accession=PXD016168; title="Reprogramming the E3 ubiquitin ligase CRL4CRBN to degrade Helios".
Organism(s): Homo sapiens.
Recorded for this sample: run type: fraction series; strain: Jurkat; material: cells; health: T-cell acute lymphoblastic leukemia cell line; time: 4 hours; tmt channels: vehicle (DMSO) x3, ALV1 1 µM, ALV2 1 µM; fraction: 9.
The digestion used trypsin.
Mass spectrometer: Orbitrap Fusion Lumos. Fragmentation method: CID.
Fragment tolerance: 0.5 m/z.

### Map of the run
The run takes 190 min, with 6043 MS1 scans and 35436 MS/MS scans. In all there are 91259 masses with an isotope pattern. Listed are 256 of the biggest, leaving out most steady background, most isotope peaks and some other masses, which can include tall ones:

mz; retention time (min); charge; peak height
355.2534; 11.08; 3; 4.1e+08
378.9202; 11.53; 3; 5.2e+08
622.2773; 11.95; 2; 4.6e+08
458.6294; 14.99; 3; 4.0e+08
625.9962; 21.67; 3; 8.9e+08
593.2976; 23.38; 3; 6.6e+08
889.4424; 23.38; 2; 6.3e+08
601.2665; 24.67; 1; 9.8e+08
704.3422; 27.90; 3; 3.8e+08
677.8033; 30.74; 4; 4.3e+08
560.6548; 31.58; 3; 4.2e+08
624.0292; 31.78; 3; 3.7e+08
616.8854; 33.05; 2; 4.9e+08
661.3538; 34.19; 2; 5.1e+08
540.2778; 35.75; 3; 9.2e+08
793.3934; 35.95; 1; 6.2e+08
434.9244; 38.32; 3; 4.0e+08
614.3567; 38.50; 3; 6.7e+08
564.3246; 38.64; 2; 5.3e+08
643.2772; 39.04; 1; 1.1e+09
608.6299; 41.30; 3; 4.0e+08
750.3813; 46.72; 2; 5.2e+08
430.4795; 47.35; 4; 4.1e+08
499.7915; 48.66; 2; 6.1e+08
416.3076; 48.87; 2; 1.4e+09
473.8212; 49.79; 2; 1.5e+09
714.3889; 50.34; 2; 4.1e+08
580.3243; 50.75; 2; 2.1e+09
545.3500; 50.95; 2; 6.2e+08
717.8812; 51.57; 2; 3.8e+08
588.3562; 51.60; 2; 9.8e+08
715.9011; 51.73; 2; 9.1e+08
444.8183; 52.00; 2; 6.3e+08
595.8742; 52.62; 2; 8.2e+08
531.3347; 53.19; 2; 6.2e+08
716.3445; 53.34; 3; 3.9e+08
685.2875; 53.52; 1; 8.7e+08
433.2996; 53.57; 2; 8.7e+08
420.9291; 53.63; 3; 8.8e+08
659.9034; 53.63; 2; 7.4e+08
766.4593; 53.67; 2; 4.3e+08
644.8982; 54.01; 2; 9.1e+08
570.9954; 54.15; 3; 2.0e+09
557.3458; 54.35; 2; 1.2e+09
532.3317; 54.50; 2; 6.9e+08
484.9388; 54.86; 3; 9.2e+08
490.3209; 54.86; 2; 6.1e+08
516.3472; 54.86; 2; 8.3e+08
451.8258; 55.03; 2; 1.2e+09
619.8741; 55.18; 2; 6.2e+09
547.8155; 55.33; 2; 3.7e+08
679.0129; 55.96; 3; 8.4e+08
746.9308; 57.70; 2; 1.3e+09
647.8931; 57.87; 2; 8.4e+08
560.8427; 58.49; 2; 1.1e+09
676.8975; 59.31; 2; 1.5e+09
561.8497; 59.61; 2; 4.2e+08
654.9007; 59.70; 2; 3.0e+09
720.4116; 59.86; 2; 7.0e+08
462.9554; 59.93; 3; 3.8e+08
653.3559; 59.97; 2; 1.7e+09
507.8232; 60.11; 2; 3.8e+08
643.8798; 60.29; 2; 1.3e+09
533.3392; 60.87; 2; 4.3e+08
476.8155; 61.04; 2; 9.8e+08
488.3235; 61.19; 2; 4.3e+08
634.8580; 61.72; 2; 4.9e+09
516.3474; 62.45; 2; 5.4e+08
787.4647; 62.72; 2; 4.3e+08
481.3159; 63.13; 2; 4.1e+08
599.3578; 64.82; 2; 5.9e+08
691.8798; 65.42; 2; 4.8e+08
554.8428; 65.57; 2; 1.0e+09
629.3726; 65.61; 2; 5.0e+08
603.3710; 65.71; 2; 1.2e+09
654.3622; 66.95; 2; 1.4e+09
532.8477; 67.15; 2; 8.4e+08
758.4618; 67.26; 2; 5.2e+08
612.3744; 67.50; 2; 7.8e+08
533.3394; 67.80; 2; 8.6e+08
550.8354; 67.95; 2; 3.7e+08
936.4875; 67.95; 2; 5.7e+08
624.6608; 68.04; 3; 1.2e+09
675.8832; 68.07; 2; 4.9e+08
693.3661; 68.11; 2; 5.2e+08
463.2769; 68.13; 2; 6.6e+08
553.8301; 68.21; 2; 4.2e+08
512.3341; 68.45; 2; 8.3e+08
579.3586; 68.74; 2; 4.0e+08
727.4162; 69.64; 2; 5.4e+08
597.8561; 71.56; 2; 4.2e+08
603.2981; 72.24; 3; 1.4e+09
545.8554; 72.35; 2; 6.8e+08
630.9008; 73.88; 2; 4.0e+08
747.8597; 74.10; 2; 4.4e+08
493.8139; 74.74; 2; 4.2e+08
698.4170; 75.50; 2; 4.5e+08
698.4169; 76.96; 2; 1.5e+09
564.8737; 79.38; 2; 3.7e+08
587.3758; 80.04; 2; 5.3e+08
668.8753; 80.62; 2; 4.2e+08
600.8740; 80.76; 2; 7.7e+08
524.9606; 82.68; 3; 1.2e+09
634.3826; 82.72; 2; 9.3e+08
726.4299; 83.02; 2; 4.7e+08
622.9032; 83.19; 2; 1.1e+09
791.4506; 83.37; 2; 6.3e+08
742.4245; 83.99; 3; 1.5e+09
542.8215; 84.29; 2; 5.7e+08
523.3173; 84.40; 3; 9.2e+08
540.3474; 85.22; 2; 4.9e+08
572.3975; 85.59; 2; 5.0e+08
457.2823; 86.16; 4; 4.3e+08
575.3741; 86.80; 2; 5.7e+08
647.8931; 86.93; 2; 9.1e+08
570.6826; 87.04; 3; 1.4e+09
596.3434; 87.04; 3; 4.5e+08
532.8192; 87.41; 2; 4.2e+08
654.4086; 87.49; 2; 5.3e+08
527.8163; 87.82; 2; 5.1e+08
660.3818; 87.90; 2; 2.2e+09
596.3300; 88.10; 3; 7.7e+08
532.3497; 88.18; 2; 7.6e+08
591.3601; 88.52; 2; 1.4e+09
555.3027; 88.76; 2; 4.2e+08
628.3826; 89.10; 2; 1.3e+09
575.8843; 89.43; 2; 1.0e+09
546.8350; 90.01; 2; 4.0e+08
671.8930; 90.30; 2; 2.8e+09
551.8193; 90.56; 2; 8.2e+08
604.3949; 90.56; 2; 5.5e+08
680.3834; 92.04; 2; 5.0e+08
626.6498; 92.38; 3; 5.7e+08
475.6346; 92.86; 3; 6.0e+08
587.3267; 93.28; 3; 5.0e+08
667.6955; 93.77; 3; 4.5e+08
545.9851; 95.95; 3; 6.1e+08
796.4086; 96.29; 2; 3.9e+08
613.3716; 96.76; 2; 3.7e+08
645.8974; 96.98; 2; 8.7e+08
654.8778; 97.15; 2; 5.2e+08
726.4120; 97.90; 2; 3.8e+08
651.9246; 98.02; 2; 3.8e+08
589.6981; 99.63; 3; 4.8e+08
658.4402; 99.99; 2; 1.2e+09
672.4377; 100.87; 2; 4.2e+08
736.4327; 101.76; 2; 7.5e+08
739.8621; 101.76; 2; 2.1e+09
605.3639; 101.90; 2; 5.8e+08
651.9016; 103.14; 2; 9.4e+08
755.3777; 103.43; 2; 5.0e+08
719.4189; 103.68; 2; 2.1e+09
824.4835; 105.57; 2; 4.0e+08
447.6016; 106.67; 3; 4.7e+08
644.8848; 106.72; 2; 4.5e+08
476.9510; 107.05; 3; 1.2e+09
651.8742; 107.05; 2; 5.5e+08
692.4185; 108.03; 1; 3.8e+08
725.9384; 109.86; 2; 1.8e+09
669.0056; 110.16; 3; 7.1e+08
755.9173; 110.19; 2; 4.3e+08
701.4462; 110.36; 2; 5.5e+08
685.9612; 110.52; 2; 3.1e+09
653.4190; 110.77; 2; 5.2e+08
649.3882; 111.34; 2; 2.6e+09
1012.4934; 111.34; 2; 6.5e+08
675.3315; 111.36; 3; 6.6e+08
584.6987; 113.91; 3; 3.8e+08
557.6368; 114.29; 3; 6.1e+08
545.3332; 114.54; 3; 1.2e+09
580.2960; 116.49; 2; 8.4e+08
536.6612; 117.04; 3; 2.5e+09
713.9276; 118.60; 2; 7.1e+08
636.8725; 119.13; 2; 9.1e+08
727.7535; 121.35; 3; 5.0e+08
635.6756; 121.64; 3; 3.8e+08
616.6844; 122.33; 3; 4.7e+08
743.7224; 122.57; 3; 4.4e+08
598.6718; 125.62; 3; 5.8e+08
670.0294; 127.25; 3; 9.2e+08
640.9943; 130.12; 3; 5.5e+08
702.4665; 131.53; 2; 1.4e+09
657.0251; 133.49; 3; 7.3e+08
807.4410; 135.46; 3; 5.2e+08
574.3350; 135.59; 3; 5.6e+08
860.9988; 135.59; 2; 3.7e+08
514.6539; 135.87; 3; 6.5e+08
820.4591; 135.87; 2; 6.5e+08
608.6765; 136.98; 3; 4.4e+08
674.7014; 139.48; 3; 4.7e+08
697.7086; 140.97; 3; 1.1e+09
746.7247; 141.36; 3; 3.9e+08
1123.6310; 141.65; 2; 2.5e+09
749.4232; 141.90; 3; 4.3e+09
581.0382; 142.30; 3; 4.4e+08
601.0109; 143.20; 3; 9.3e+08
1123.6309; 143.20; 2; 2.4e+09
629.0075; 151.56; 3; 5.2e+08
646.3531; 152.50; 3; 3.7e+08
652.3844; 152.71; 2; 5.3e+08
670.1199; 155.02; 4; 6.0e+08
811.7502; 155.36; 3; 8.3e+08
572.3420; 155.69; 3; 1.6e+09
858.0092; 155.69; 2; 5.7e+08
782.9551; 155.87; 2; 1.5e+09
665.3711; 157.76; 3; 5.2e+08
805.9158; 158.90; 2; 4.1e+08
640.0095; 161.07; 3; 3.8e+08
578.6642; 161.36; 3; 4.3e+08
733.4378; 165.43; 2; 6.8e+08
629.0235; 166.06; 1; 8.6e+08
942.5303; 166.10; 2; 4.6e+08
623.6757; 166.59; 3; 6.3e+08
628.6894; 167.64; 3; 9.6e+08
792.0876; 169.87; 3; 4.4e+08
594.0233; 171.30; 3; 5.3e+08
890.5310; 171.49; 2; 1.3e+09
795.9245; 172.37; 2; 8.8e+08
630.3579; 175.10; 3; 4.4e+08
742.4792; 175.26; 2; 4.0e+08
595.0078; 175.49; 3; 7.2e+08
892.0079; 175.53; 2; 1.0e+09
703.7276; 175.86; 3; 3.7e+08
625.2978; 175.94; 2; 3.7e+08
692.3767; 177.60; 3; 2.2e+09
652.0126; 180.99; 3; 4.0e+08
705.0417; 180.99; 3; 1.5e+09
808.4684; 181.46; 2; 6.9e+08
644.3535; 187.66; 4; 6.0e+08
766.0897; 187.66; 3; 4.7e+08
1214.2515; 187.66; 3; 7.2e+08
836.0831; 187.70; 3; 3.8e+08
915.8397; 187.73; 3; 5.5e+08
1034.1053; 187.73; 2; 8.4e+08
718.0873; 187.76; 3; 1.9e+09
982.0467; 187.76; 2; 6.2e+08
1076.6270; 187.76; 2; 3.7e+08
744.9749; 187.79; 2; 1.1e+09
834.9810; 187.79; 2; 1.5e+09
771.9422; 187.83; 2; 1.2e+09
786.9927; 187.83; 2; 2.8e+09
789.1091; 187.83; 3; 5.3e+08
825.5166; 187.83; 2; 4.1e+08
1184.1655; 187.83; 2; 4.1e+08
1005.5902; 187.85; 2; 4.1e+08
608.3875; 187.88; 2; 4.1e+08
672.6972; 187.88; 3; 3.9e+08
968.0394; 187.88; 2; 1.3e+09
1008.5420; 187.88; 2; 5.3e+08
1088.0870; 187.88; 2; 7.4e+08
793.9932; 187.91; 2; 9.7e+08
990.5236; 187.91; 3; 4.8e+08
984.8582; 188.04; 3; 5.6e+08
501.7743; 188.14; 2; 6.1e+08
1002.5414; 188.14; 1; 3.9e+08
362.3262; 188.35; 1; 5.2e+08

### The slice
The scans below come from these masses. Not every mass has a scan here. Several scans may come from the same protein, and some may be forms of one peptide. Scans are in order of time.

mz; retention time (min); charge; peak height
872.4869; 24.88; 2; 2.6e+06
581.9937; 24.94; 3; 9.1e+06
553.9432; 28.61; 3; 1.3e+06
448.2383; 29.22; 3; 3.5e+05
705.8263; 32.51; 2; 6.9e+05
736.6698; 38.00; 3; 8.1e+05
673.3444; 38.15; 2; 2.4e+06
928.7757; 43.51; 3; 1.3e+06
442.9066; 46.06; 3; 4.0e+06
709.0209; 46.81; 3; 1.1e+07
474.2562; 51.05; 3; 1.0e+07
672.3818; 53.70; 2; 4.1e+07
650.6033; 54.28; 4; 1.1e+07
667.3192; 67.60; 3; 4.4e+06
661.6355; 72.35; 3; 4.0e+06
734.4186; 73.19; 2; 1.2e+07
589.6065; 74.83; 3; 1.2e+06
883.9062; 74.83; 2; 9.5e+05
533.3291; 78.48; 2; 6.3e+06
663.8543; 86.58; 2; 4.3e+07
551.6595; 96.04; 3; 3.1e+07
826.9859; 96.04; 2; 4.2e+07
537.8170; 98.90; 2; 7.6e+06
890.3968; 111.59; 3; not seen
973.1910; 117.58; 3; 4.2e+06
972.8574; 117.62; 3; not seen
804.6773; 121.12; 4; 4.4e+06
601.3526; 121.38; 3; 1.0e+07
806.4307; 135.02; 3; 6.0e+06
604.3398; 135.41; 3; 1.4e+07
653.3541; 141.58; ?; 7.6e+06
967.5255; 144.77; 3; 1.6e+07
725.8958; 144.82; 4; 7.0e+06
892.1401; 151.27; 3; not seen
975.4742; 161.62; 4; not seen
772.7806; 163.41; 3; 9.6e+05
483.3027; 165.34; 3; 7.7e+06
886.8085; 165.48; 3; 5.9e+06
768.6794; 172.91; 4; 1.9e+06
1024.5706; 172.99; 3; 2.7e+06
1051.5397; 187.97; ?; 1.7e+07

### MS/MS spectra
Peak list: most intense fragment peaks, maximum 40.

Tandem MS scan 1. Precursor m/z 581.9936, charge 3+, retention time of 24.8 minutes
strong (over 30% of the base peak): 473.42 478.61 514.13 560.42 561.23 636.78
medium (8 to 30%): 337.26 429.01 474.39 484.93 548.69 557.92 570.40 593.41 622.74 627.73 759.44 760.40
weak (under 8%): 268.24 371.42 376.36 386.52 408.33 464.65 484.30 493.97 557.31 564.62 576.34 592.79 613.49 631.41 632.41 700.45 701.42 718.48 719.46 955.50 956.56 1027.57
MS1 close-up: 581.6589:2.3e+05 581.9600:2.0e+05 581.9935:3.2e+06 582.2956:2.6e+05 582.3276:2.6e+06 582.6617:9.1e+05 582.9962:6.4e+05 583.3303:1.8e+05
Annotated peaks: 376.36 y1 | 473.42 y2 | 560.42 y3 | 631.41 y4 | 718.48 y5 | 759.44 b6 | 429.01 b7²⁺ | 955.50 b8 | 478.61 b8²⁺ | 514.13 b9²⁺ | 557.31 b10²⁺ | 592.79 b11²⁺ | 613.49 y4-H2O | 700.45 y5-H2O | 484.30 y8-H2O²⁺ | 548.69 b10-H2O²⁺ | 570.40 b4-NH3 or y10-H2O²⁺ | 636.78 y12²⁺ or b12²⁺ | 576.34 precursor-H2O³⁺ | 474.39 y2 M+1
Putative peptide: [TMT6plex]-QDGGTAPVASASPK[TMT6plex] 99%

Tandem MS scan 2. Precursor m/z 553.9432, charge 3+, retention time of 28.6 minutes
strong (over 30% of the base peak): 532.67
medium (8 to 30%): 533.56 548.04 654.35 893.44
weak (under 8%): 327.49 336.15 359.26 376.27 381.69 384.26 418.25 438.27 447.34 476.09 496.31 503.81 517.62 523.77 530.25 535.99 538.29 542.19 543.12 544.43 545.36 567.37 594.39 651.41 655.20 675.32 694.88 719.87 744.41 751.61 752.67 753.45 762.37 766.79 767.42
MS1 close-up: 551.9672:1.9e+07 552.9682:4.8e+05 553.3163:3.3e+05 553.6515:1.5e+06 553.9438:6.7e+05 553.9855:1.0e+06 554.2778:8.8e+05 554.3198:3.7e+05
Annotated peaks: 359.26 y3 | 496.31 y4 | 567.37 y5 | 654.35 y6 | 767.42 y7 | 384.26 y7²⁺ | 762.37 b5 | 893.44 b6 | 651.41 b10²⁺ | 694.88 b11²⁺ | 744.41 b5-H2O | 538.29 b8-H2O²⁺ | 548.04 precursor-H2O³⁺ | 655.20 y6 M+1
Putative peptide: [TMT6plex]-TSPC[Carbamidomethyl]SMISAHSPR 99%

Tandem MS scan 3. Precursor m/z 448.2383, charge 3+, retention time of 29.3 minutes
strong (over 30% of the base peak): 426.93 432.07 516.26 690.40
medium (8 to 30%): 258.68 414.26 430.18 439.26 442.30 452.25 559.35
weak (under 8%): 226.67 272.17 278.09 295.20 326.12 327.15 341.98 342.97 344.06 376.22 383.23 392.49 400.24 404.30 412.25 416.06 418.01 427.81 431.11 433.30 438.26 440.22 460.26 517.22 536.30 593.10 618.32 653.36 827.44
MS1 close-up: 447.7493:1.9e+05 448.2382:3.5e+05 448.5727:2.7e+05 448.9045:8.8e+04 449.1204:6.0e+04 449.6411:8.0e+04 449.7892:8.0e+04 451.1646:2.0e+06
Annotated peaks: 272.17 y2 | 516.26 y4 | 258.68 y4²⁺ | 653.36 y5 | 327.15 y5²⁺ | 460.26 b2 | 559.35 b3 | 690.40 b4 | 827.44 b5 | 414.26 b5²⁺ | 536.30 b7²⁺ | 517.22 y4 M+1
Putative peptide: [TMT6plex]-MVVMHPM[Oxidation]PR 99%

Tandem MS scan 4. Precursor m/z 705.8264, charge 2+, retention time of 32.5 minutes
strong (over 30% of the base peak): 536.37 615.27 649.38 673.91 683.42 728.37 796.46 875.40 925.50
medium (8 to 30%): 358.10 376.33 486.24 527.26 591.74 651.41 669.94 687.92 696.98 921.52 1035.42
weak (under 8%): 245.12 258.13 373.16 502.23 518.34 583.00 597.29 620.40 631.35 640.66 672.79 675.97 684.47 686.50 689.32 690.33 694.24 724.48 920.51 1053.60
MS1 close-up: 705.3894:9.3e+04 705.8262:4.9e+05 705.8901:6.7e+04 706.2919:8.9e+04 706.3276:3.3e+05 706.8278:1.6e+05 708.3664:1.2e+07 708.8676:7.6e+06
Annotated peaks: 376.33 y1 | 536.37 y2 | 683.42 y3 | 796.46 y4 | 925.50 y5 | 1053.60 y6 | 527.26 y6²⁺ | 591.74 y7²⁺ | 649.38 y8²⁺ | 358.10 b3 | 486.24 b4 | 615.27 b5 | 728.37 b6 | 875.40 b7 | 1035.42 b8 | 597.29 b5-H2O | 696.98 precursor-H2O²⁺ | 684.47 y3 M+1
Putative peptide: [Acetyl]-ADEQEIM[Oxidation]C[Carbamidomethyl]K[TMT6plex] 99%

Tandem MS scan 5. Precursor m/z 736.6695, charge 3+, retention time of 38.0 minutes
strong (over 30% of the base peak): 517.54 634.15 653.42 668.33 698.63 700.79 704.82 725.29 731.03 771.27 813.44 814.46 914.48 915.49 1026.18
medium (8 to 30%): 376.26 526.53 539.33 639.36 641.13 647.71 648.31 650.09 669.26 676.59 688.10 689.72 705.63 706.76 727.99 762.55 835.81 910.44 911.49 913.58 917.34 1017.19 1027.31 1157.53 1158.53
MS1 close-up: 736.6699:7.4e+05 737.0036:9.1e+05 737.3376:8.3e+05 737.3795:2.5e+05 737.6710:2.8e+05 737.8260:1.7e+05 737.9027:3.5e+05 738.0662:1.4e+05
Annotated peaks: 376.26 y1 | 539.33 y2 | 653.42 y3 | 813.44 y4 | 914.48 y5 | 526.53 y6²⁺ | 650.09 y8²⁺ | 771.27 y10²⁺ | 668.33 b3 | 910.44 b5 | 1157.53 b7 | 647.71 b8²⁺ | 698.63 b9²⁺ | 835.81 b11²⁺ | 917.34 b12²⁺ | 731.03 precursor-H2O³⁺ | 669.26 b3 M+1 | 814.46 y4 M+1 | 915.49 y5 M+1
Putative peptide: [TMT6plex]-YC[Carbamidomethyl]DLEC[Carbamidomethyl]SHTC[Carbamidomethyl]NYK[TMT6plex] 99%

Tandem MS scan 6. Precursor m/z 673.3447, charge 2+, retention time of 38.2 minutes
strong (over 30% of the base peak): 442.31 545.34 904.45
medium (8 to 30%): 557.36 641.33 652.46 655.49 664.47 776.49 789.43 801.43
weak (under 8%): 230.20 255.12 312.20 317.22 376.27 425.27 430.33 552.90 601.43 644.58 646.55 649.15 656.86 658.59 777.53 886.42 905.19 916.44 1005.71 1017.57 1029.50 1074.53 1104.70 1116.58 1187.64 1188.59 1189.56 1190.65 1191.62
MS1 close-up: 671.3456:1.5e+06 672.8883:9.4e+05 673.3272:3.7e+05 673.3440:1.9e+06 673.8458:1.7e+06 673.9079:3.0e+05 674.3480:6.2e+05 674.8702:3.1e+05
Annotated peaks: 442.31 y4 | 557.36 y5 | 801.43 y7 | 916.44 y8 | 1029.50 y9 | 317.22 b1 | 430.33 b2 | 545.34 b3 | 789.43 b5 | 904.45 b6 | 1017.57 b7 | 1074.53 b8 | 255.12 y2-NH3 | 312.20 y3-NH3 | 425.27 y4-NH3 | 655.49 y6-NH3 | 886.42 b6-H2O | 646.55 a4 | 664.47 precursor-H2O²⁺
Putative peptide: [TMT6plex]-SLDEDDLGPR 99%

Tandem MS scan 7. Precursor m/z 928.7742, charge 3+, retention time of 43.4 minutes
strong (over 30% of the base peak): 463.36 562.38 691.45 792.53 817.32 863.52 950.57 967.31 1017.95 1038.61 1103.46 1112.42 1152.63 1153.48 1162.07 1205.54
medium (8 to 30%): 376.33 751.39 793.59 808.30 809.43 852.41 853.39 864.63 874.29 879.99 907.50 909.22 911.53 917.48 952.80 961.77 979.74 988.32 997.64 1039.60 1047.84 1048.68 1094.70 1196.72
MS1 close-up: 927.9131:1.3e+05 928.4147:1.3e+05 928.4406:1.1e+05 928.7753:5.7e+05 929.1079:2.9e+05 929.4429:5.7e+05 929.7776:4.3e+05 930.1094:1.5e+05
Annotated peaks: 376.33 y1 | 463.36 y2 | 562.38 y3 | 691.45 y4 | 792.53 y5 | 863.52 y6 | 950.57 y7 | 817.32 y14²⁺ | 874.29 y15²⁺ | 967.31 y17²⁺ | 1017.95 y18²⁺ | 751.39 b6 | 852.41 b7 | 1152.63 b10 | 961.77 b18²⁺ | 1047.84 b20²⁺ | 1112.42 b21²⁺ | 1038.61 b9 or b20-H2O²⁺ | 793.59 y5 M+1 | 864.63 y6 M+1 | 1153.48 b10 M+1
Putative peptide: HEENQLTADNPEGNGDLSATEVSK[TMT6plex] 90%

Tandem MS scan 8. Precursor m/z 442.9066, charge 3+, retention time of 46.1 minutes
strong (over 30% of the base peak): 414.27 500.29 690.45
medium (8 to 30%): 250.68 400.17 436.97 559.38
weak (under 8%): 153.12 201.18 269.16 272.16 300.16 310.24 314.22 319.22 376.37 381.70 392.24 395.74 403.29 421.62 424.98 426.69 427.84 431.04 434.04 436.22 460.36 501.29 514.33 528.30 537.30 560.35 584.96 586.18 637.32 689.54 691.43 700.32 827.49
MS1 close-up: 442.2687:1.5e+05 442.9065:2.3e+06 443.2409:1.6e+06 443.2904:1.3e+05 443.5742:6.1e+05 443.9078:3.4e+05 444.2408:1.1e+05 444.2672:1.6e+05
Relative to scan 3, the neutral mass is about 16.00 Da lighter. The peaks in common include scan 3's b2, b3, b4, b5, b5²⁺ and y2. Shifted by that mass, divided by the ion's charge: that scan's b7²⁺ to 528.30, y4 to 500.29, y4²⁺ to 250.68, y5 to 637.32, y5²⁺ to 319.22.
Annotated peaks: 272.16 y2 | 403.29 y3 | 500.29 y4 | 250.68 y4²⁺ | 637.32 y5 | 319.22 y5²⁺ | 460.36 b2 | 559.38 b3 | 690.45 b4 | 827.49 b5 | 414.27 b5²⁺ | 528.30 b7²⁺ | 436.97 precursor-H2O³⁺ | 501.29 y4 M+1 | 560.35 b3 M+1 | 691.43 b4 M+1
Putative peptide: [TMT6plex]-MVVMHPMPR 99%

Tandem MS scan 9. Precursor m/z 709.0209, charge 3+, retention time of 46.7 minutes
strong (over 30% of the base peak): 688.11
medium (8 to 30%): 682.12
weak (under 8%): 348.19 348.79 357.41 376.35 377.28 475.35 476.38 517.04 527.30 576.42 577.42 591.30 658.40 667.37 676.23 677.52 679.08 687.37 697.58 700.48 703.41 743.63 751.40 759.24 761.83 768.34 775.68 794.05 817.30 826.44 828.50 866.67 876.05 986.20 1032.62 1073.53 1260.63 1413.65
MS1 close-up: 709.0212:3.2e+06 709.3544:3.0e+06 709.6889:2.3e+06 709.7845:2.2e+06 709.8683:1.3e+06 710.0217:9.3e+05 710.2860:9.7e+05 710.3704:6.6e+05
Annotated peaks: 376.35 y1 | 475.35 y2 | 576.42 y3 | 357.41 y4²⁺ | 1032.62 y7 | 517.04 y7²⁺ | 768.34 y11²⁺ | 591.30 b3 | 775.68 b11²⁺ | 577.42 y3 M+1
Putative peptide: [TMT6plex]-M[Oxidation]VDENC[Carbamidomethyl]VGFDHTVK[TMT6plex] 99%

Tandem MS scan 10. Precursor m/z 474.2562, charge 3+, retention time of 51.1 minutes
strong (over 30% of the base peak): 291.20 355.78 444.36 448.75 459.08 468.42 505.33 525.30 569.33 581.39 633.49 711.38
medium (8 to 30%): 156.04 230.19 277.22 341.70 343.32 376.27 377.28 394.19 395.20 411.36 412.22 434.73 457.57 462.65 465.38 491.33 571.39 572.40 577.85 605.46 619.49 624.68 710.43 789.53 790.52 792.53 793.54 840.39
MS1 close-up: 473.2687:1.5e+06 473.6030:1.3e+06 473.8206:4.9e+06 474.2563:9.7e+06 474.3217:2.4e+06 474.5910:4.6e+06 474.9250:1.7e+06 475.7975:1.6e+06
Annotated peaks: 156.04 y1 | 412.22 y3 | 525.30 y4 | 711.38 y5 | 840.39 y6 | 444.36 b2 | 581.39 b3 | 291.20 b3²⁺ | 710.43 b4 | 355.78 b4²⁺ | 448.75 b5²⁺ | 505.33 b6²⁺ | 569.33 b7²⁺ | 633.49 b8²⁺ | 394.19 y3-H2O | 395.20 y3-NH3 | 468.42 precursor-H2O³⁺
Putative peptide: [TMT6plex]-TLHEWLQQH 99%

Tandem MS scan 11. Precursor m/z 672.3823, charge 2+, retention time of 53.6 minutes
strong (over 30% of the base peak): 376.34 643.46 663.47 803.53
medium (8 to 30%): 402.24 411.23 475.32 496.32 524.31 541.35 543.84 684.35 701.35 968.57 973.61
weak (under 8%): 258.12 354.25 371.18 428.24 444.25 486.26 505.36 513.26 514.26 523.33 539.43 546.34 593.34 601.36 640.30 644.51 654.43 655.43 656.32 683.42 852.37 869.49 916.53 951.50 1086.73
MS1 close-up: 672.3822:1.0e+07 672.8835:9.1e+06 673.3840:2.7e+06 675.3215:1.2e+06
Annotated peaks: 376.34 y1 | 475.32 y2 | 546.34 y3 | 643.46 y4 | 803.53 y5 | 402.24 y5²⁺ | 916.53 y6 | 973.61 y7 | 1086.73 y8 | 543.84 y8²⁺ | 258.12 b2 | 371.18 b3 | 428.24 b4 | 541.35 b5 | 701.35 b6 | 869.49 b8 | 968.57 b9 | 354.25 b3-NH3 | 411.23 b4-NH3 | 523.33 b5-H2O | 524.31 b5-NH3 | 683.42 b6-H2O | 684.35 b6-NH3 | 852.37 b8-NH3 | 951.50 b9-NH3 | 513.26 a5 | 663.47 precursor-H2O²⁺ | 644.51 y4 M+1
Putative peptide: QELGIC[Carbamidomethyl]PAVK[TMT6plex] 99%

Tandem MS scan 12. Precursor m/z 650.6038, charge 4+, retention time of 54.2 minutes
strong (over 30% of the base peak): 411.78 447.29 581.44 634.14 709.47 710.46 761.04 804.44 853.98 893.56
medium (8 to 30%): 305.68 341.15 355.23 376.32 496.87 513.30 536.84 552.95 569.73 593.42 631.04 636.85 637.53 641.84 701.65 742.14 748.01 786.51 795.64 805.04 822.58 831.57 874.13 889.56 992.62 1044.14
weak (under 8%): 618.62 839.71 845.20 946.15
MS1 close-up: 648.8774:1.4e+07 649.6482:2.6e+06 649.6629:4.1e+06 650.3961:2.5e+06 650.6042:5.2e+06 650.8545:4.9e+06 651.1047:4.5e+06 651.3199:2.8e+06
Annotated peaks: 376.32 y1 | 552.95 y8²⁺ | 581.44 y9²⁺ | 761.04 y12²⁺ | 804.44 y13²⁺ | 536.84 y13³⁺ | 853.98 y14²⁺ | 569.73 y14³⁺ | 889.56 y15²⁺ | 946.15 y16²⁺ | 631.04 y16³⁺ | 305.68 b4²⁺ | 709.47 b5 | 822.58 b6 | 411.78 b6²⁺ | 893.56 b7 | 447.29 b7²⁺ | 992.62 b8 | 496.87 b8²⁺ | 874.13 b15²⁺ | 636.85 y10-H2O²⁺ | 795.64 y13-H2O²⁺ | 845.20 y14-H2O²⁺ | 513.30 b3 or y2 | 1044.14 y18²⁺ or b19²⁺
Putative peptide: [TMT6plex]-EPGPVLAVSTEEGHNGPSVHK[TMT6plex] 99%

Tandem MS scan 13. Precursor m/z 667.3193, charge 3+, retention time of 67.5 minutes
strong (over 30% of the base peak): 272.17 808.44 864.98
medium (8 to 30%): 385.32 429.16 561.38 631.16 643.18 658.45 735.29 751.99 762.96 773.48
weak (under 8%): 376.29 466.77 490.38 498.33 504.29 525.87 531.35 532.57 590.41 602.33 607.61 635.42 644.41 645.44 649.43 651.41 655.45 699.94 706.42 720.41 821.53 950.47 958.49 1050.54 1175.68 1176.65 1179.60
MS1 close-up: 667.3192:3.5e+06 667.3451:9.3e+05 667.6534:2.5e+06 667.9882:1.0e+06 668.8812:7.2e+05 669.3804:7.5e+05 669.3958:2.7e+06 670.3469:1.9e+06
Annotated peaks: 272.17 y2 | 385.32 y3 | 498.33 y4 | 658.45 y5 | 1050.54 y9 | 525.87 y9²⁺ | 720.41 b4 | 950.47 b6 | 504.29 b7²⁺ | 751.99 b11²⁺ | 808.44 b12²⁺ | 864.98 b13²⁺
Putative peptide: [TMT6plex]-TQTC[Carbamidomethyl]TEGGDYC[Carbamidomethyl]LIPR 99%

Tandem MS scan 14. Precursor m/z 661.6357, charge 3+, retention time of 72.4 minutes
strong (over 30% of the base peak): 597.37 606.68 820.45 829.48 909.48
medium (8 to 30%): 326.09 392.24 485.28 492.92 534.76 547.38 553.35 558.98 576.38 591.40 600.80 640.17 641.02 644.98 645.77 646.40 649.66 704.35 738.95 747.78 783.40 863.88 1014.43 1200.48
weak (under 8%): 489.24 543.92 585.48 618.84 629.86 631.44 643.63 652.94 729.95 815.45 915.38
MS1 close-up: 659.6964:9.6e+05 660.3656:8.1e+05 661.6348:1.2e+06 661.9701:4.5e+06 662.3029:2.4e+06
Annotated peaks: 326.09 y2 | 489.24 y3 | 915.38 y7 | 1014.43 y8 | 1200.48 y9 | 600.80 y9²⁺ | 646.40 b4 | 783.40 b5 | 392.24 b5²⁺ | 485.28 b6²⁺ | 534.76 b7²⁺ | 585.48 b8²⁺ | 704.35 b10²⁺ | 747.78 b11²⁺ | 829.48 b12²⁺ | 553.35 b12³⁺ | 909.48 b13²⁺ | 606.68 b13³⁺ | 644.98 b9-H2O²⁺ | 738.95 b11-H2O²⁺ | 820.45 b12-H2O²⁺ | 547.38 a3 | 576.38 y4 or b8-H2O²⁺
Putative peptide: [TMT6plex]-EESAHWVTHTSYC[Carbamidomethyl]F 99%

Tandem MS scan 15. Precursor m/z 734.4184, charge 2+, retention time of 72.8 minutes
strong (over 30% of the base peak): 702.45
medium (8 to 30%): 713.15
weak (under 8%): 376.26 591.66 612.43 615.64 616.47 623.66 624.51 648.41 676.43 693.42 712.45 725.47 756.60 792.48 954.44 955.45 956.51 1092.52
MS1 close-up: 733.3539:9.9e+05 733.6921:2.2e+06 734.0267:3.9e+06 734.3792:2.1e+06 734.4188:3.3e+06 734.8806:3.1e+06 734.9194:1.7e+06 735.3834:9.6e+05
Annotated peaks: 376.26 y1 | 756.60 y5 | 712.45 b4 | 1092.52 b8 | 725.47 precursor-H2O²⁺
Putative peptide: [TMT6plex]-DM[Oxidation]GYPLAVK[TMT6plex] 90%

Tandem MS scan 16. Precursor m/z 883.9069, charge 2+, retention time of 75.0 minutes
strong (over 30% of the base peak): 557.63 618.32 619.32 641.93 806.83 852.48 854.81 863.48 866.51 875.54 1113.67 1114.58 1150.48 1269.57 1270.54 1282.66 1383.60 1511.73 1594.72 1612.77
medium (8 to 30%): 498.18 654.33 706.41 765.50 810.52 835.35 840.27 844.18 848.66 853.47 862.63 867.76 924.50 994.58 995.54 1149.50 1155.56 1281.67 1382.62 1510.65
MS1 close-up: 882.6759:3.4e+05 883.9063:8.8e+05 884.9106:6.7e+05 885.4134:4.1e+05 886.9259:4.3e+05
Annotated peaks: 498.18 y4 | 844.18 y7 | 1149.50 y10 | 618.32 b3 | 765.50 b4 | 994.58 b7 | 1269.57 b9 | 1382.62 b10 | 1510.65 b11
Putative peptide: [TMT6plex]-IC[Carbamidomethyl]DFGTAC[Carbamidomethyl]DIQTH 98%

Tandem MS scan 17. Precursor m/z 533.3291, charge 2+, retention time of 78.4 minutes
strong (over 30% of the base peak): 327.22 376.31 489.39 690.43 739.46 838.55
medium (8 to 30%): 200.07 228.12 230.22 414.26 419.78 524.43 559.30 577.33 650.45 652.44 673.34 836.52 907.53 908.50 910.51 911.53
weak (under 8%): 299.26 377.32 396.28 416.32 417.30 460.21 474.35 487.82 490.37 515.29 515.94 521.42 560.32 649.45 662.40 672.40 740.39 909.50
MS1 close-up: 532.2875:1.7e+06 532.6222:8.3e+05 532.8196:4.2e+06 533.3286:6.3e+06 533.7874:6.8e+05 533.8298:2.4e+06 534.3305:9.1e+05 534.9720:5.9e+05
Annotated peaks: 376.31 y1 | 489.39 y2 | 652.44 y3 | 739.46 y4 | 838.55 y5 | 419.78 y5²⁺ | 228.12 b2 | 327.22 b3 | 414.26 b4 | 577.33 b5 | 690.43 b6 | 396.28 b4-H2O | 559.30 b5-H2O | 672.40 b6-H2O | 673.34 b6-NH3 | 200.07 a2 | 299.26 a3 | 662.40 a6 | 524.43 precursor-H2O²⁺ | 377.32 y1 M+1 | 490.37 y2 M+1 | 740.39 y4 M+1
Putative peptide: NLVSYLK[TMT6plex] 99%

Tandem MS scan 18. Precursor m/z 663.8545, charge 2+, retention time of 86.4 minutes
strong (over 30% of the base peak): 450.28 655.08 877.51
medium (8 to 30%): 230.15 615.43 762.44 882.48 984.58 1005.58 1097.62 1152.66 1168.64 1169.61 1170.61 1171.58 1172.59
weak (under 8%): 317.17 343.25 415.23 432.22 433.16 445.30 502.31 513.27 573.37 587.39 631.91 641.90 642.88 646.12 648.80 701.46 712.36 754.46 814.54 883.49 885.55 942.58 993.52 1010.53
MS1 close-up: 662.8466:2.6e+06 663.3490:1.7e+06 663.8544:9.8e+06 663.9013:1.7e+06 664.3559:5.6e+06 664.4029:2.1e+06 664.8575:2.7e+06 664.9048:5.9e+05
Annotated peaks: 450.28 y3 | 712.36 y5 | 882.48 y7 | 1010.53 y8 | 317.17 b1 | 445.30 b2 | 502.31 b3 | 615.43 b4 | 762.44 b5 | 877.51 b6 | 1005.58 b7 | 1152.66 b8 | 432.22 y3-H2O | 993.52 y8-NH3 | 587.39 a4 | 655.08 precursor-H2O²⁺ | 883.49 y7 M+1
Putative peptide: [TMT6plex]-SQGLFDQFR 99%

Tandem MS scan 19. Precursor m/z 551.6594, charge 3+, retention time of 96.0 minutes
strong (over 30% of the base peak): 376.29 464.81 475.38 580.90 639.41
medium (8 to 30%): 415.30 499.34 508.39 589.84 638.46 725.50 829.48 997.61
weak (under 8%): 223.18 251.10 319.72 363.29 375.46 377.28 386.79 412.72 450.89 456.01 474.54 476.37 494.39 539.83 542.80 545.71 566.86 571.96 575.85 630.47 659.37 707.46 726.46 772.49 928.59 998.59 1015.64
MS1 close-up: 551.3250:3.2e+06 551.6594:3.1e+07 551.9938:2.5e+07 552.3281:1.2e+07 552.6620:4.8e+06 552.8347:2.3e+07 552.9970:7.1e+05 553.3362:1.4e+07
Annotated peaks: 376.29 y1 | 475.38 y2 | 638.46 y3 | 319.72 y3²⁺ | 725.50 y4 | 363.29 y4²⁺ | 412.72 y5²⁺ | 659.37 b4 | 772.49 b5 | 386.79 b5²⁺ | 829.48 b6 | 415.30 b6²⁺ | 928.59 b7 | 464.81 b7²⁺ | 1015.64 b8 | 508.39 b8²⁺ | 589.84 b9²⁺ | 639.41 b10²⁺ | 707.46 y4-H2O | 997.61 b8-H2O | 499.34 b8-H2O²⁺ | 580.90 b9-H2O²⁺ | 377.28 y1 M+1 | 476.37 y2 M+1 | 726.46 y4 M+1
Putative peptide: [TMT6plex]-SVENLGVSYVK[TMT6plex] 99%

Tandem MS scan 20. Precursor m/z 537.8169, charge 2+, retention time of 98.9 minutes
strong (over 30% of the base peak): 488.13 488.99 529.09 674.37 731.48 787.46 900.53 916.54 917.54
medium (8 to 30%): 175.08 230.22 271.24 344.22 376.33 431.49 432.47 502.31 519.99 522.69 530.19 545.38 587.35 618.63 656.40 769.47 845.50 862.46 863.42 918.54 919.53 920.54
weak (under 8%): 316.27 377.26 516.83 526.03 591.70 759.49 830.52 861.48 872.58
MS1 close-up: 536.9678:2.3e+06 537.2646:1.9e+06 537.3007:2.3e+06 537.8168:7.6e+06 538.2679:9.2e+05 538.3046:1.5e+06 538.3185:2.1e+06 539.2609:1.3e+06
Annotated peaks: 175.08 y1 | 545.38 y5 | 731.48 y6 | 344.22 b1 | 587.35 b3 | 674.37 b4 | 787.46 b5 | 900.53 b6 | 271.24 y2-NH3 | 656.40 b4-H2O | 769.47 b5-H2O | 316.27 a1 | 502.31 a2 | 759.49 a5 | 872.58 a6 | 529.09 precursor-H2O²⁺
Putative peptide: [TMT6plex]-NWGSLLR 99%

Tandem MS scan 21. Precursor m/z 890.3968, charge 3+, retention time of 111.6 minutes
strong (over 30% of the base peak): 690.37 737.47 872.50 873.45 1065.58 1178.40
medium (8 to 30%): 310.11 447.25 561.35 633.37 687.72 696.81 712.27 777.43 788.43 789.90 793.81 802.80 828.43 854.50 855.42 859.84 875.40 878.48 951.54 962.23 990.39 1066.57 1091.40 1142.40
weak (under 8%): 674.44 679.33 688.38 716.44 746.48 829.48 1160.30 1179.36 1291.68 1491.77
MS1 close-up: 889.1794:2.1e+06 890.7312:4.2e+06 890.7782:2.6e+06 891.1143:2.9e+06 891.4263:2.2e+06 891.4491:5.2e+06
Annotated peaks: 712.27 y5 | 875.40 y6 | 990.39 y7 | 1091.40 y8 | 1178.40 y9 | 802.80 y13²⁺ | 859.84 y14²⁺ | 674.44 b4 | 788.43 b5 | 951.54 b6 | 1065.58 b7 | 1291.68 b9 | 696.81 b10²⁺ | 1491.77 b11 | 746.48 b11²⁺ | 789.90 b12²⁺ | 1160.30 y9-H2O | 793.81 y13-H2O²⁺ | 737.47 b11-H2O²⁺ | 1066.57 b7 M+1 | 1179.36 y9 M+1
Putative peptide: [TMT6plex]-TIMVNYNPETVSTDYDM[Oxidation]C[Carbamidomethyl]DR 99%

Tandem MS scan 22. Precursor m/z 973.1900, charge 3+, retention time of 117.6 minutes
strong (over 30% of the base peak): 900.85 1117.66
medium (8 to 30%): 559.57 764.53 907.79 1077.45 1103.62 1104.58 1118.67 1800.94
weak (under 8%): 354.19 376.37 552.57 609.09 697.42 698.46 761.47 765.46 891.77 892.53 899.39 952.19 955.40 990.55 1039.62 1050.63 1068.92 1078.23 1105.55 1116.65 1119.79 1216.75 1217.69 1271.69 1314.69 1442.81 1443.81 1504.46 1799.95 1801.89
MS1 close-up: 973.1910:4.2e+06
Annotated peaks: 764.53 y4 | 1117.66 y7 | 559.57 y7²⁺ | 1216.75 y8 | 609.09 y8²⁺ | 907.79 y14²⁺ | 761.47 b5 | 990.55 b7 | 1103.62 b8 | 1442.81 b11 | 1799.95 b15 | 900.85 b15²⁺ | 1077.45 b18²⁺ | 891.77 b15-H2O²⁺ | 765.46 y4 M+1 | 1104.58 b8 M+1 | 1118.67 y7 M+1 | 1217.69 y8 M+1 | 1443.81 b11 M+1
Putative peptide: [TMT6plex]-SM[Oxidation]PTVTQIPLEGSNVPQQPQYK[TMT6plex] at M+1 60%; or [TMT6plex]-SM[Oxidation]PTVTQIPLEGSN[Deamidated]VPQQPQYK[TMT6plex] 20%
The 1 Da shift has two readings: isotope or deamidation.

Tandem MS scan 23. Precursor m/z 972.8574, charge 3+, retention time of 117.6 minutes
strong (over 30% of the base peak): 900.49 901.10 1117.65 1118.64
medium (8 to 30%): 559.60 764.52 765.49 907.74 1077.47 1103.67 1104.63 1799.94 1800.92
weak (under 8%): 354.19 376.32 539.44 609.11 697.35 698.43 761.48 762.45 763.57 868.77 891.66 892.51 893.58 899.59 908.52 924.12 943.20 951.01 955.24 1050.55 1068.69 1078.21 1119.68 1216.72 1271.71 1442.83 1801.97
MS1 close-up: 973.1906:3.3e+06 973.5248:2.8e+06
Annotated peaks: 376.32 y1 | 539.44 y2 | 764.52 y4 | 892.51 y5 | 1117.65 y7 | 559.60 y7²⁺ | 1216.72 y8 | 609.11 y8²⁺ | 907.74 y14²⁺ | 761.48 b5 | 1103.67 b8 | 1442.83 b11 | 1799.94 b15 | 900.49 b15²⁺ | 1077.47 b18²⁺ | 891.66 b15-H2O²⁺ | 762.45 b5 M+1 | 765.49 y4 M+1 | 893.58 y5 M+1 | 1104.63 b8 M+1 | 1118.64 y7 M+1
Putative peptide: [TMT6plex]-SM[Oxidation]PTVTQIPLEGSNVPQQPQYK[TMT6plex] 90%

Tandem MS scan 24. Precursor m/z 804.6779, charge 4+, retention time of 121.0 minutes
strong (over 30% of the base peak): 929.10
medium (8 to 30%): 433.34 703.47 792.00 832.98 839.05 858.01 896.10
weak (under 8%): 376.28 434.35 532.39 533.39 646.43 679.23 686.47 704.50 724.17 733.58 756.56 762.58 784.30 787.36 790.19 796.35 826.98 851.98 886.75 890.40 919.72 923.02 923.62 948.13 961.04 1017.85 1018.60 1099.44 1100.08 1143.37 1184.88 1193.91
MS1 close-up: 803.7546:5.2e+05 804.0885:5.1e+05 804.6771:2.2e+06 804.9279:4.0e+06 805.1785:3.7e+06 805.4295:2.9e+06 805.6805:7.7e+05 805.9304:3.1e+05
Annotated peaks: 376.28 y1 | 433.34 y2 | 532.39 y3 | 646.43 y4 | 703.47 y5 | 896.10 b14²⁺ | 686.47 y5-NH3 | 434.35 y2 M+1 | 533.39 y3 M+1 | 704.50 y5 M+1
Putative peptide: [TMT6plex]-LQPLLNHLSHSYTGQDYSTQGNVGK[TMT6plex] 90%

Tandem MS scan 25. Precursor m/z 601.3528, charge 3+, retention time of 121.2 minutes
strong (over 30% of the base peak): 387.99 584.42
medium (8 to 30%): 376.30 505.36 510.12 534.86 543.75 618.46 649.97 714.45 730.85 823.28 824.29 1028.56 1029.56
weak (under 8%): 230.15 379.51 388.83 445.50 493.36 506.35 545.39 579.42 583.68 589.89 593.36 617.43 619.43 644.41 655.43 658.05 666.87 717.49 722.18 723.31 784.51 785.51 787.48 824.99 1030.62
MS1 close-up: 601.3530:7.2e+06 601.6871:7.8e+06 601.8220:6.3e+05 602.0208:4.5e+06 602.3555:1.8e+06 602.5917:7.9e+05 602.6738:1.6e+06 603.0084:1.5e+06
Annotated peaks: 376.30 y1 | 505.36 y2 | 387.99 y4²⁺ | 445.50 y5²⁺ | 510.12 y6²⁺ | 730.85 y10²⁺ | 655.43 b4 | 784.51 b5 | 1028.56 b7 | 644.41 y3-NH3 | 506.35 y2 M+1
Putative peptide: [TMT6plex]-IQALEEDLREK[TMT6plex] 99%

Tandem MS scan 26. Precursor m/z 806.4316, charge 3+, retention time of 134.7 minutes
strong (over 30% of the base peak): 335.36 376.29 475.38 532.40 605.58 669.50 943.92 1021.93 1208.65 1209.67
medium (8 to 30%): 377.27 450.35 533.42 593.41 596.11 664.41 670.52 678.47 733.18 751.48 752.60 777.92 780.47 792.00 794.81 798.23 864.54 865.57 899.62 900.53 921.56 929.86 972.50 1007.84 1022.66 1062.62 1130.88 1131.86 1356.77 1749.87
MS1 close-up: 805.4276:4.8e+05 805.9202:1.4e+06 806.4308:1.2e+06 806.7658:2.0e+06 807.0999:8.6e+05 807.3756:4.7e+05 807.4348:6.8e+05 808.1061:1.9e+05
Annotated peaks: 376.29 y1 | 475.38 y2 | 532.40 y3 | 669.50 y4 | 335.36 y4²⁺ | 899.62 y6 | 450.35 y6²⁺ | 1062.62 y7 | 1209.67 y8 | 593.41 b3 | 664.41 b4 | 751.48 b5 | 864.54 b6 | 921.56 b7 | 1022.66 b8 | 1208.65 b10 | 678.47 b11²⁺ | 943.92 b15²⁺ | 1021.93 b17²⁺ | 780.47 y5-H2O | 596.11 b10-H2O²⁺ | 377.27 y1 M+1 | 533.42 y3 M+1 | 670.52 y4 M+1 | 752.60 b5 M+1 | 865.57 b6 M+1 | 900.53 y6 M+1
Putative peptide: [TMT6plex]-SLYASLGTADFYTEHGVK[TMT6plex] 99%

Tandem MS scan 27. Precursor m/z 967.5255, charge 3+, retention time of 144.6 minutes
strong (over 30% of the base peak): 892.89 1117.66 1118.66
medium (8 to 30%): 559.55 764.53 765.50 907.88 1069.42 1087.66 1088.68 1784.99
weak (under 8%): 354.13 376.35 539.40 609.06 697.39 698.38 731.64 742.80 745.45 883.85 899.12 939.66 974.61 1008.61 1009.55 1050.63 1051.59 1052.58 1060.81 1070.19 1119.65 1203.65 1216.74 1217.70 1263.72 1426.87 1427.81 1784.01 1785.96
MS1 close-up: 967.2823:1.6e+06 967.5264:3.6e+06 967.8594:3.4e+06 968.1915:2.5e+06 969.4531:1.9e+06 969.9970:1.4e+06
Relative to scan 23, this peptide measures about 16.00 Da lighter. The peaks in common include scan 23's y1, y2, y4, y7, y7²⁺, y8, y8²⁺ and y14²⁺. Shifted by that mass, divided by the ion's charge: scan 23's b5 to 745.45, b8 to 1087.66, b11 to 1426.87, b15 to 1784.01, b15²⁺ to 892.89.
Annotated peaks: 376.35 y1 | 539.40 y2 | 764.53 y4 | 1117.66 y7 | 559.55 y7²⁺ | 1216.74 y8 | 609.06 y8²⁺ | 907.88 y14²⁺ | 745.45 b5 | 974.61 b7 | 1087.66 b8 | 1426.87 b11 | 742.80 b12²⁺ | 1784.01 b15 | 892.89 b15²⁺ | 1069.42 b18²⁺ | 765.50 y4 M+1 | 1088.68 b8 M+1 | 1118.66 y7 M+1 | 1217.70 y8 M+1 | 1427.81 b11 M+1
Putative peptide: [TMT6plex]-SMPTVTQIPLEGSNVPQQPQYK[TMT6plex] 90%

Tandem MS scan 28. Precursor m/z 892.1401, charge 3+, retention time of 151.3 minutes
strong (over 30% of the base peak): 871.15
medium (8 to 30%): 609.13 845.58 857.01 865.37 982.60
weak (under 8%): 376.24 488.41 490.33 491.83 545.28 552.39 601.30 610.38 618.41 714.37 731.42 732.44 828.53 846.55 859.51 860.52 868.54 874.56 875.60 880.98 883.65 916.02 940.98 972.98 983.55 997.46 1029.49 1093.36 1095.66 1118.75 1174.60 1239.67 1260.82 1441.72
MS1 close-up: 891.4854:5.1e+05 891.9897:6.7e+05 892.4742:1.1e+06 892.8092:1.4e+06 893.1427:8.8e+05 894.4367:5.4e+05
Annotated peaks: 376.24 y1 | 490.33 y2 | 618.41 y3 | 731.42 y4 | 845.58 y5 | 982.60 y6 | 491.83 y6²⁺ | 1095.66 y7 | 609.13 b8²⁺ | 732.44 y4 M+1 | 846.55 y5 M+1 | 983.55 y6 M+1
Putative peptide: [TMT6plex]-EQNLNM[Oxidation]QLFSEIHNLQNK[TMT6plex] 99%

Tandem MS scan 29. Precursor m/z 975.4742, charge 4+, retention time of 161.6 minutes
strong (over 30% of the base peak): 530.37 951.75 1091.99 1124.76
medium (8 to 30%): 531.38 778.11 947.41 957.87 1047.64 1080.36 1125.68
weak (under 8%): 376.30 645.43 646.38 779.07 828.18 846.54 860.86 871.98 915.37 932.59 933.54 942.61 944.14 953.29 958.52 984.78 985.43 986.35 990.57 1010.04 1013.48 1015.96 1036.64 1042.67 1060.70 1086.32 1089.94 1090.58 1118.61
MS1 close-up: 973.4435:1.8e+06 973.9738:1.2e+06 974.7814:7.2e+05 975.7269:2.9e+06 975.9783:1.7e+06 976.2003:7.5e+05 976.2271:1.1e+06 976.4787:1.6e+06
Annotated peaks: 376.30 y1 | 530.37 y3 | 645.43 y4 | 932.59 y7 | 1060.70 y8 | 778.11 y12²⁺ | 947.41 b22³⁺ | 1042.67 y8-H2O | 531.38 y3 M+1 | 933.54 y7 M+1
Putative peptide: [TMT6plex]-S[Phospho]PGLYAIGYEEC[Carbamidomethyl]IERPLSPHMEQSSLDPGK[TMT6plex] 40%; or [TMT6plex]-SPGLYAIGYEEC[Carbamidomethyl]IERPLS[Phospho]PHMEQSSLDPGK[TMT6plex] 25%
The site of the modification is ambiguous.

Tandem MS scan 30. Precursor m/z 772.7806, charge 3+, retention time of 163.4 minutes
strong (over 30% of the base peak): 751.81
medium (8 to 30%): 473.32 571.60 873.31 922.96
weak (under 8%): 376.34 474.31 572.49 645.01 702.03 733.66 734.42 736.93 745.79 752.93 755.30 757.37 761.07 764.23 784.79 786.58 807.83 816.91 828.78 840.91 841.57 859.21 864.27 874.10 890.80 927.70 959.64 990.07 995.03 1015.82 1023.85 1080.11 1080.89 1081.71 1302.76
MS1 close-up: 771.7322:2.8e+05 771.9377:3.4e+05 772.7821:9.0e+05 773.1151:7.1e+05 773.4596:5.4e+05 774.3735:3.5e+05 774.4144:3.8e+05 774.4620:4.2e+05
Annotated peaks: 376.34 y1 | 473.32 y2 | 786.58 y5 | 645.01 b9²⁺ | 873.31 b13²⁺ | 922.96 b14²⁺ | 571.60 b8²⁺ or b3 | 474.31 y2 M+1
Putative peptide: [TMT6plex]-VLEGLREDM[Oxidation]LETLVPK[TMT6plex] 99%

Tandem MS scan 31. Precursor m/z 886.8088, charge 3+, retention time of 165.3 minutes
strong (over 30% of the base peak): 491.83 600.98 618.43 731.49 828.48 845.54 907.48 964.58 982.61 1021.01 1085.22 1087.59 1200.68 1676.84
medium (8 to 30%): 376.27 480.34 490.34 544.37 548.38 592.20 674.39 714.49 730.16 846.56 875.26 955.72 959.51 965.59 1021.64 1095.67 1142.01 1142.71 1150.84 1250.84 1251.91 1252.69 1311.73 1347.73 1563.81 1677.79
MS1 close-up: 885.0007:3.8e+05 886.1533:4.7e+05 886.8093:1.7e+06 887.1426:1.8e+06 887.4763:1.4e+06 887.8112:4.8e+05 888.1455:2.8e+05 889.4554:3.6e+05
Relative to scan 28, the neutral mass is about 15.99 Da lighter. The peaks in common include scan 28's y1, y2, y3, y4, y5, y6, y6²⁺ and y7. Shifted by that mass, divided by the ion's charge: scan 28's b8²⁺ to 600.98.
Annotated peaks: 376.27 y1 | 490.34 y2 | 618.43 y3 | 731.49 y4 | 845.54 y5 | 982.61 y6 | 491.83 y6²⁺ | 1095.67 y7 | 548.38 y7²⁺ | 1311.73 y9 | 730.16 y10²⁺ | 1150.84 y17²⁺ | 828.48 b5 | 959.51 b6 | 480.34 b6²⁺ | 1087.59 b7 | 544.37 b7²⁺ | 1200.68 b8 | 600.98 b8²⁺ | 1347.73 b9 | 674.39 b9²⁺ | 1563.81 b11 | 1676.84 b12 | 907.48 b13²⁺ | 1021.01 b15²⁺ | 1085.22 b16²⁺ | 955.72 b14-H2O²⁺ | 714.49 b4 or y4-NH3 | 964.58 b14²⁺ or y6-H2O | 846.56 y5 M+1 | 1677.79 b12 M+1
Putative peptide: [TMT6plex]-EQNLNMQLFSEIHNLQNK[TMT6plex] 99%

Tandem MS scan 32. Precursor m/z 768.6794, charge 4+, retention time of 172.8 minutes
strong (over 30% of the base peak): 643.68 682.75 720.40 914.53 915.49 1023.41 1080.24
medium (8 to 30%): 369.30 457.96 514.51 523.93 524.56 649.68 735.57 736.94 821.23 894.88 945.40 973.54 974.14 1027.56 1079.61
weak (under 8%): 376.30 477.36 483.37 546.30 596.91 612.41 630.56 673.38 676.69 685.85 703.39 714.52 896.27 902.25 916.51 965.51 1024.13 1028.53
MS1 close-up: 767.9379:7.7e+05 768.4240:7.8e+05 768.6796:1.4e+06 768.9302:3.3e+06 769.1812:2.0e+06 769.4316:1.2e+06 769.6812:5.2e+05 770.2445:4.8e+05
Annotated peaks: 369.30 y3 | 483.37 y4 | 703.39 y6 | 914.53 y8 | 457.96 y8²⁺ | 1027.56 y9 | 514.51 y9²⁺ | 523.93 b6²⁺ | 821.23 b12²⁺ | 894.88 b13²⁺ | 945.40 b14²⁺ | 973.54 b15²⁺ | 1023.41 b16²⁺ | 1079.61 b17²⁺ | 915.49 y8 M+1 | 1028.53 y9 M+1
Putative peptide: [TMT6plex]-ASTSLK[TMT6plex]PPTADLFTGVLPNGYNPPR 90%

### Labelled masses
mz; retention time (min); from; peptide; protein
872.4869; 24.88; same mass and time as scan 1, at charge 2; [TMT6plex]-QDGGTAPVASASPK[TMT6plex]; RBM15
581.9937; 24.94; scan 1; [TMT6plex]-QDGGTAPVASASPK[TMT6plex]; RBM15
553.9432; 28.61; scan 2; [TMT6plex]-TSPC[Carbamidomethyl]SMISAHSPR; ARHGAP30
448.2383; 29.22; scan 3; [TMT6plex]-MVVMHPM[Oxidation]PR; CAD
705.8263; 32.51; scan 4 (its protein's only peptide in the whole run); [Acetyl]-ADEQEIM[Oxidation]C[Carbamidomethyl]K[TMT6plex]; ZC4H2 (rests on one peptide)
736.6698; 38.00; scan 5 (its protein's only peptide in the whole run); [TMT6plex]-YC[Carbamidomethyl]DLEC[Carbamidomethyl]SHTC[Carbamidomethyl]NYK[TMT6plex]; MAPK6 (rests on one peptide)
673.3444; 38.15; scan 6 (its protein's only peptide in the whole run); [TMT6plex]-SLDEDDLGPR; WHAMM (rests on one peptide)
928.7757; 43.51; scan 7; HEENQLTADNPEGNGDLSATEVSK[TMT6plex]; BOD1L1
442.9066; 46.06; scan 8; [TMT6plex]-MVVMHPMPR; CAD
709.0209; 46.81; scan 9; [TMT6plex]-M[Oxidation]VDENC[Carbamidomethyl]VGFDHTVK[TMT6plex]; CAD
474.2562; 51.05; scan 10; [TMT6plex]-TLHEWLQQH; CAD
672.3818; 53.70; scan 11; QELGIC[Carbamidomethyl]PAVK[TMT6plex]; CAD
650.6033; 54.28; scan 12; [TMT6plex]-EPGPVLAVSTEEGHNGPSVHK[TMT6plex]; BOD1L1
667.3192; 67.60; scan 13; [TMT6plex]-TQTC[Carbamidomethyl]TEGGDYC[Carbamidomethyl]LIPR; ARHGAP30
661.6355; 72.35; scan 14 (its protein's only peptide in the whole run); [TMT6plex]-EESAHWVTHTSYC[Carbamidomethyl]F; RTF2 (rests on one peptide)
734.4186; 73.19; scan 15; [TMT6plex]-DM[Oxidation]GYPLAVK[TMT6plex]; USP13
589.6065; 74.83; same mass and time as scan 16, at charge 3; [TMT6plex]-IC[Carbamidomethyl]DFGTAC[Carbamidomethyl]DIQTH; MAP3K7
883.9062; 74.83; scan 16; [TMT6plex]-IC[Carbamidomethyl]DFGTAC[Carbamidomethyl]DIQTH; MAP3K7
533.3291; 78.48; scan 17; NLVSYLK[TMT6plex]; RBM15 (or a close relative)
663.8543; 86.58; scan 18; [TMT6plex]-SQGLFDQFR; BOD1L1
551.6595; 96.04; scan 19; [TMT6plex]-SVENLGVSYVK[TMT6plex]; PRIM2
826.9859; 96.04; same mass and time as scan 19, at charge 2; [TMT6plex]-SVENLGVSYVK[TMT6plex]; PRIM2
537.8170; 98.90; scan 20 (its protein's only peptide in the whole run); [TMT6plex]-NWGSLLR; DGCR8 (rests on one peptide)
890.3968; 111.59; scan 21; [TMT6plex]-TIMVNYNPETVSTDYDM[Oxidation]C[Carbamidomethyl]DR; CAD
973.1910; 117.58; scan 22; [TMT6plex]-SM[Oxidation]PTVTQIPLEGSNVPQQPQYK[TMT6plex] at M+1 (uncertain); POLR3B
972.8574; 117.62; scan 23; [TMT6plex]-SM[Oxidation]PTVTQIPLEGSNVPQQPQYK[TMT6plex]; POLR3B
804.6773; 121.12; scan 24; [TMT6plex]-LQPLLNHLSHSYTGQDYSTQGNVGK[TMT6plex]; PRIM2
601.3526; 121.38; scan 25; [TMT6plex]-IQALEEDLREK[TMT6plex]; CDK5RAP2
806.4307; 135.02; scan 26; [TMT6plex]-SLYASLGTADFYTEHGVK[TMT6plex]; CAD
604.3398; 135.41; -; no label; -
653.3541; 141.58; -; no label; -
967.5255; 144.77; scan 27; [TMT6plex]-SMPTVTQIPLEGSNVPQQPQYK[TMT6plex]; POLR3B
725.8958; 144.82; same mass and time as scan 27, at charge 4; [TMT6plex]-SMPTVTQIPLEGSNVPQQPQYK[TMT6plex]; POLR3B
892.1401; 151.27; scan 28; [TMT6plex]-EQNLNM[Oxidation]QLFSEIHNLQNK[TMT6plex]; CDK5RAP2
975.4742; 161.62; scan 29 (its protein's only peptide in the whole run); [TMT6plex]-S[Phospho]PGLYAIGYEEC[Carbamidomethyl]IERPLSPHMEQSSLDPGK[TMT6plex] (only a guess); MSANTD2, if the peptide is right (rests on one peptide)
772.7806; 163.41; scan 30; [TMT6plex]-VLEGLREDM[Oxidation]LETLVPK[TMT6plex]; GPKOW
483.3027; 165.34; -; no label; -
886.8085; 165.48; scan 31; [TMT6plex]-EQNLNMQLFSEIHNLQNK[TMT6plex]; CDK5RAP2
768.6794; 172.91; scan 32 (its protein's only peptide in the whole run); [TMT6plex]-ASTSLK[TMT6plex]PPTADLFTGVLPNGYNPPR; MAN2B1 (rests on one peptide)
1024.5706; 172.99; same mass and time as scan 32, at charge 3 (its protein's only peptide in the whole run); [TMT6plex]-ASTSLK[TMT6plex]PPTADLFTGVLPNGYNPPR; MAN2B1 (rests on one peptide)
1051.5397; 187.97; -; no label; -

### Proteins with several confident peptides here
- Scans 1 and 17: 2 peptides of RNA-binding protein 15 (RBM15, Q96T37). These scans cover residues 770-783 and 890-896 of its 977 residues. 1 of the peptides could also come from a close relative.
- Scans 2 and 13: 2 peptides of Rho GTPase-activating protein 30 (ARHGAP30, Q7Z6I6). These scans cover residues 1018-1045 of its 1101 residues.
- Scans 3, 8, 9, 10, 11, 21 and 26: 6 peptides of Multifunctional protein CAD (CAD, P27708). These scans cover residues 103-111, 782-795, 892-901, 969-988, 1341-1358 and 2179-2187 of its 2225 residues.
- Scans 7, 12 and 18: 3 peptides of Biorientation of chromosomes in cell division protein 1-like 1 (BOD1L1, Q8NFC6). These scans cover residues 63-71, 2347-2370 and 2395-2415 of its 3051 residues.
- Scans 19 and 24: 2 peptides of DNA primase large subunit (PRIM2, P49643). These scans cover residues 55-65 and 246-270 of its 509 residues.
- Scans 25, 28 and 31: 2 peptides of CDK5 regulatory subunit-associated protein 2 (CDK5RAP2, Q96SN8). These scans cover residues 292-302 and 1216-1233 of its 1893 residues.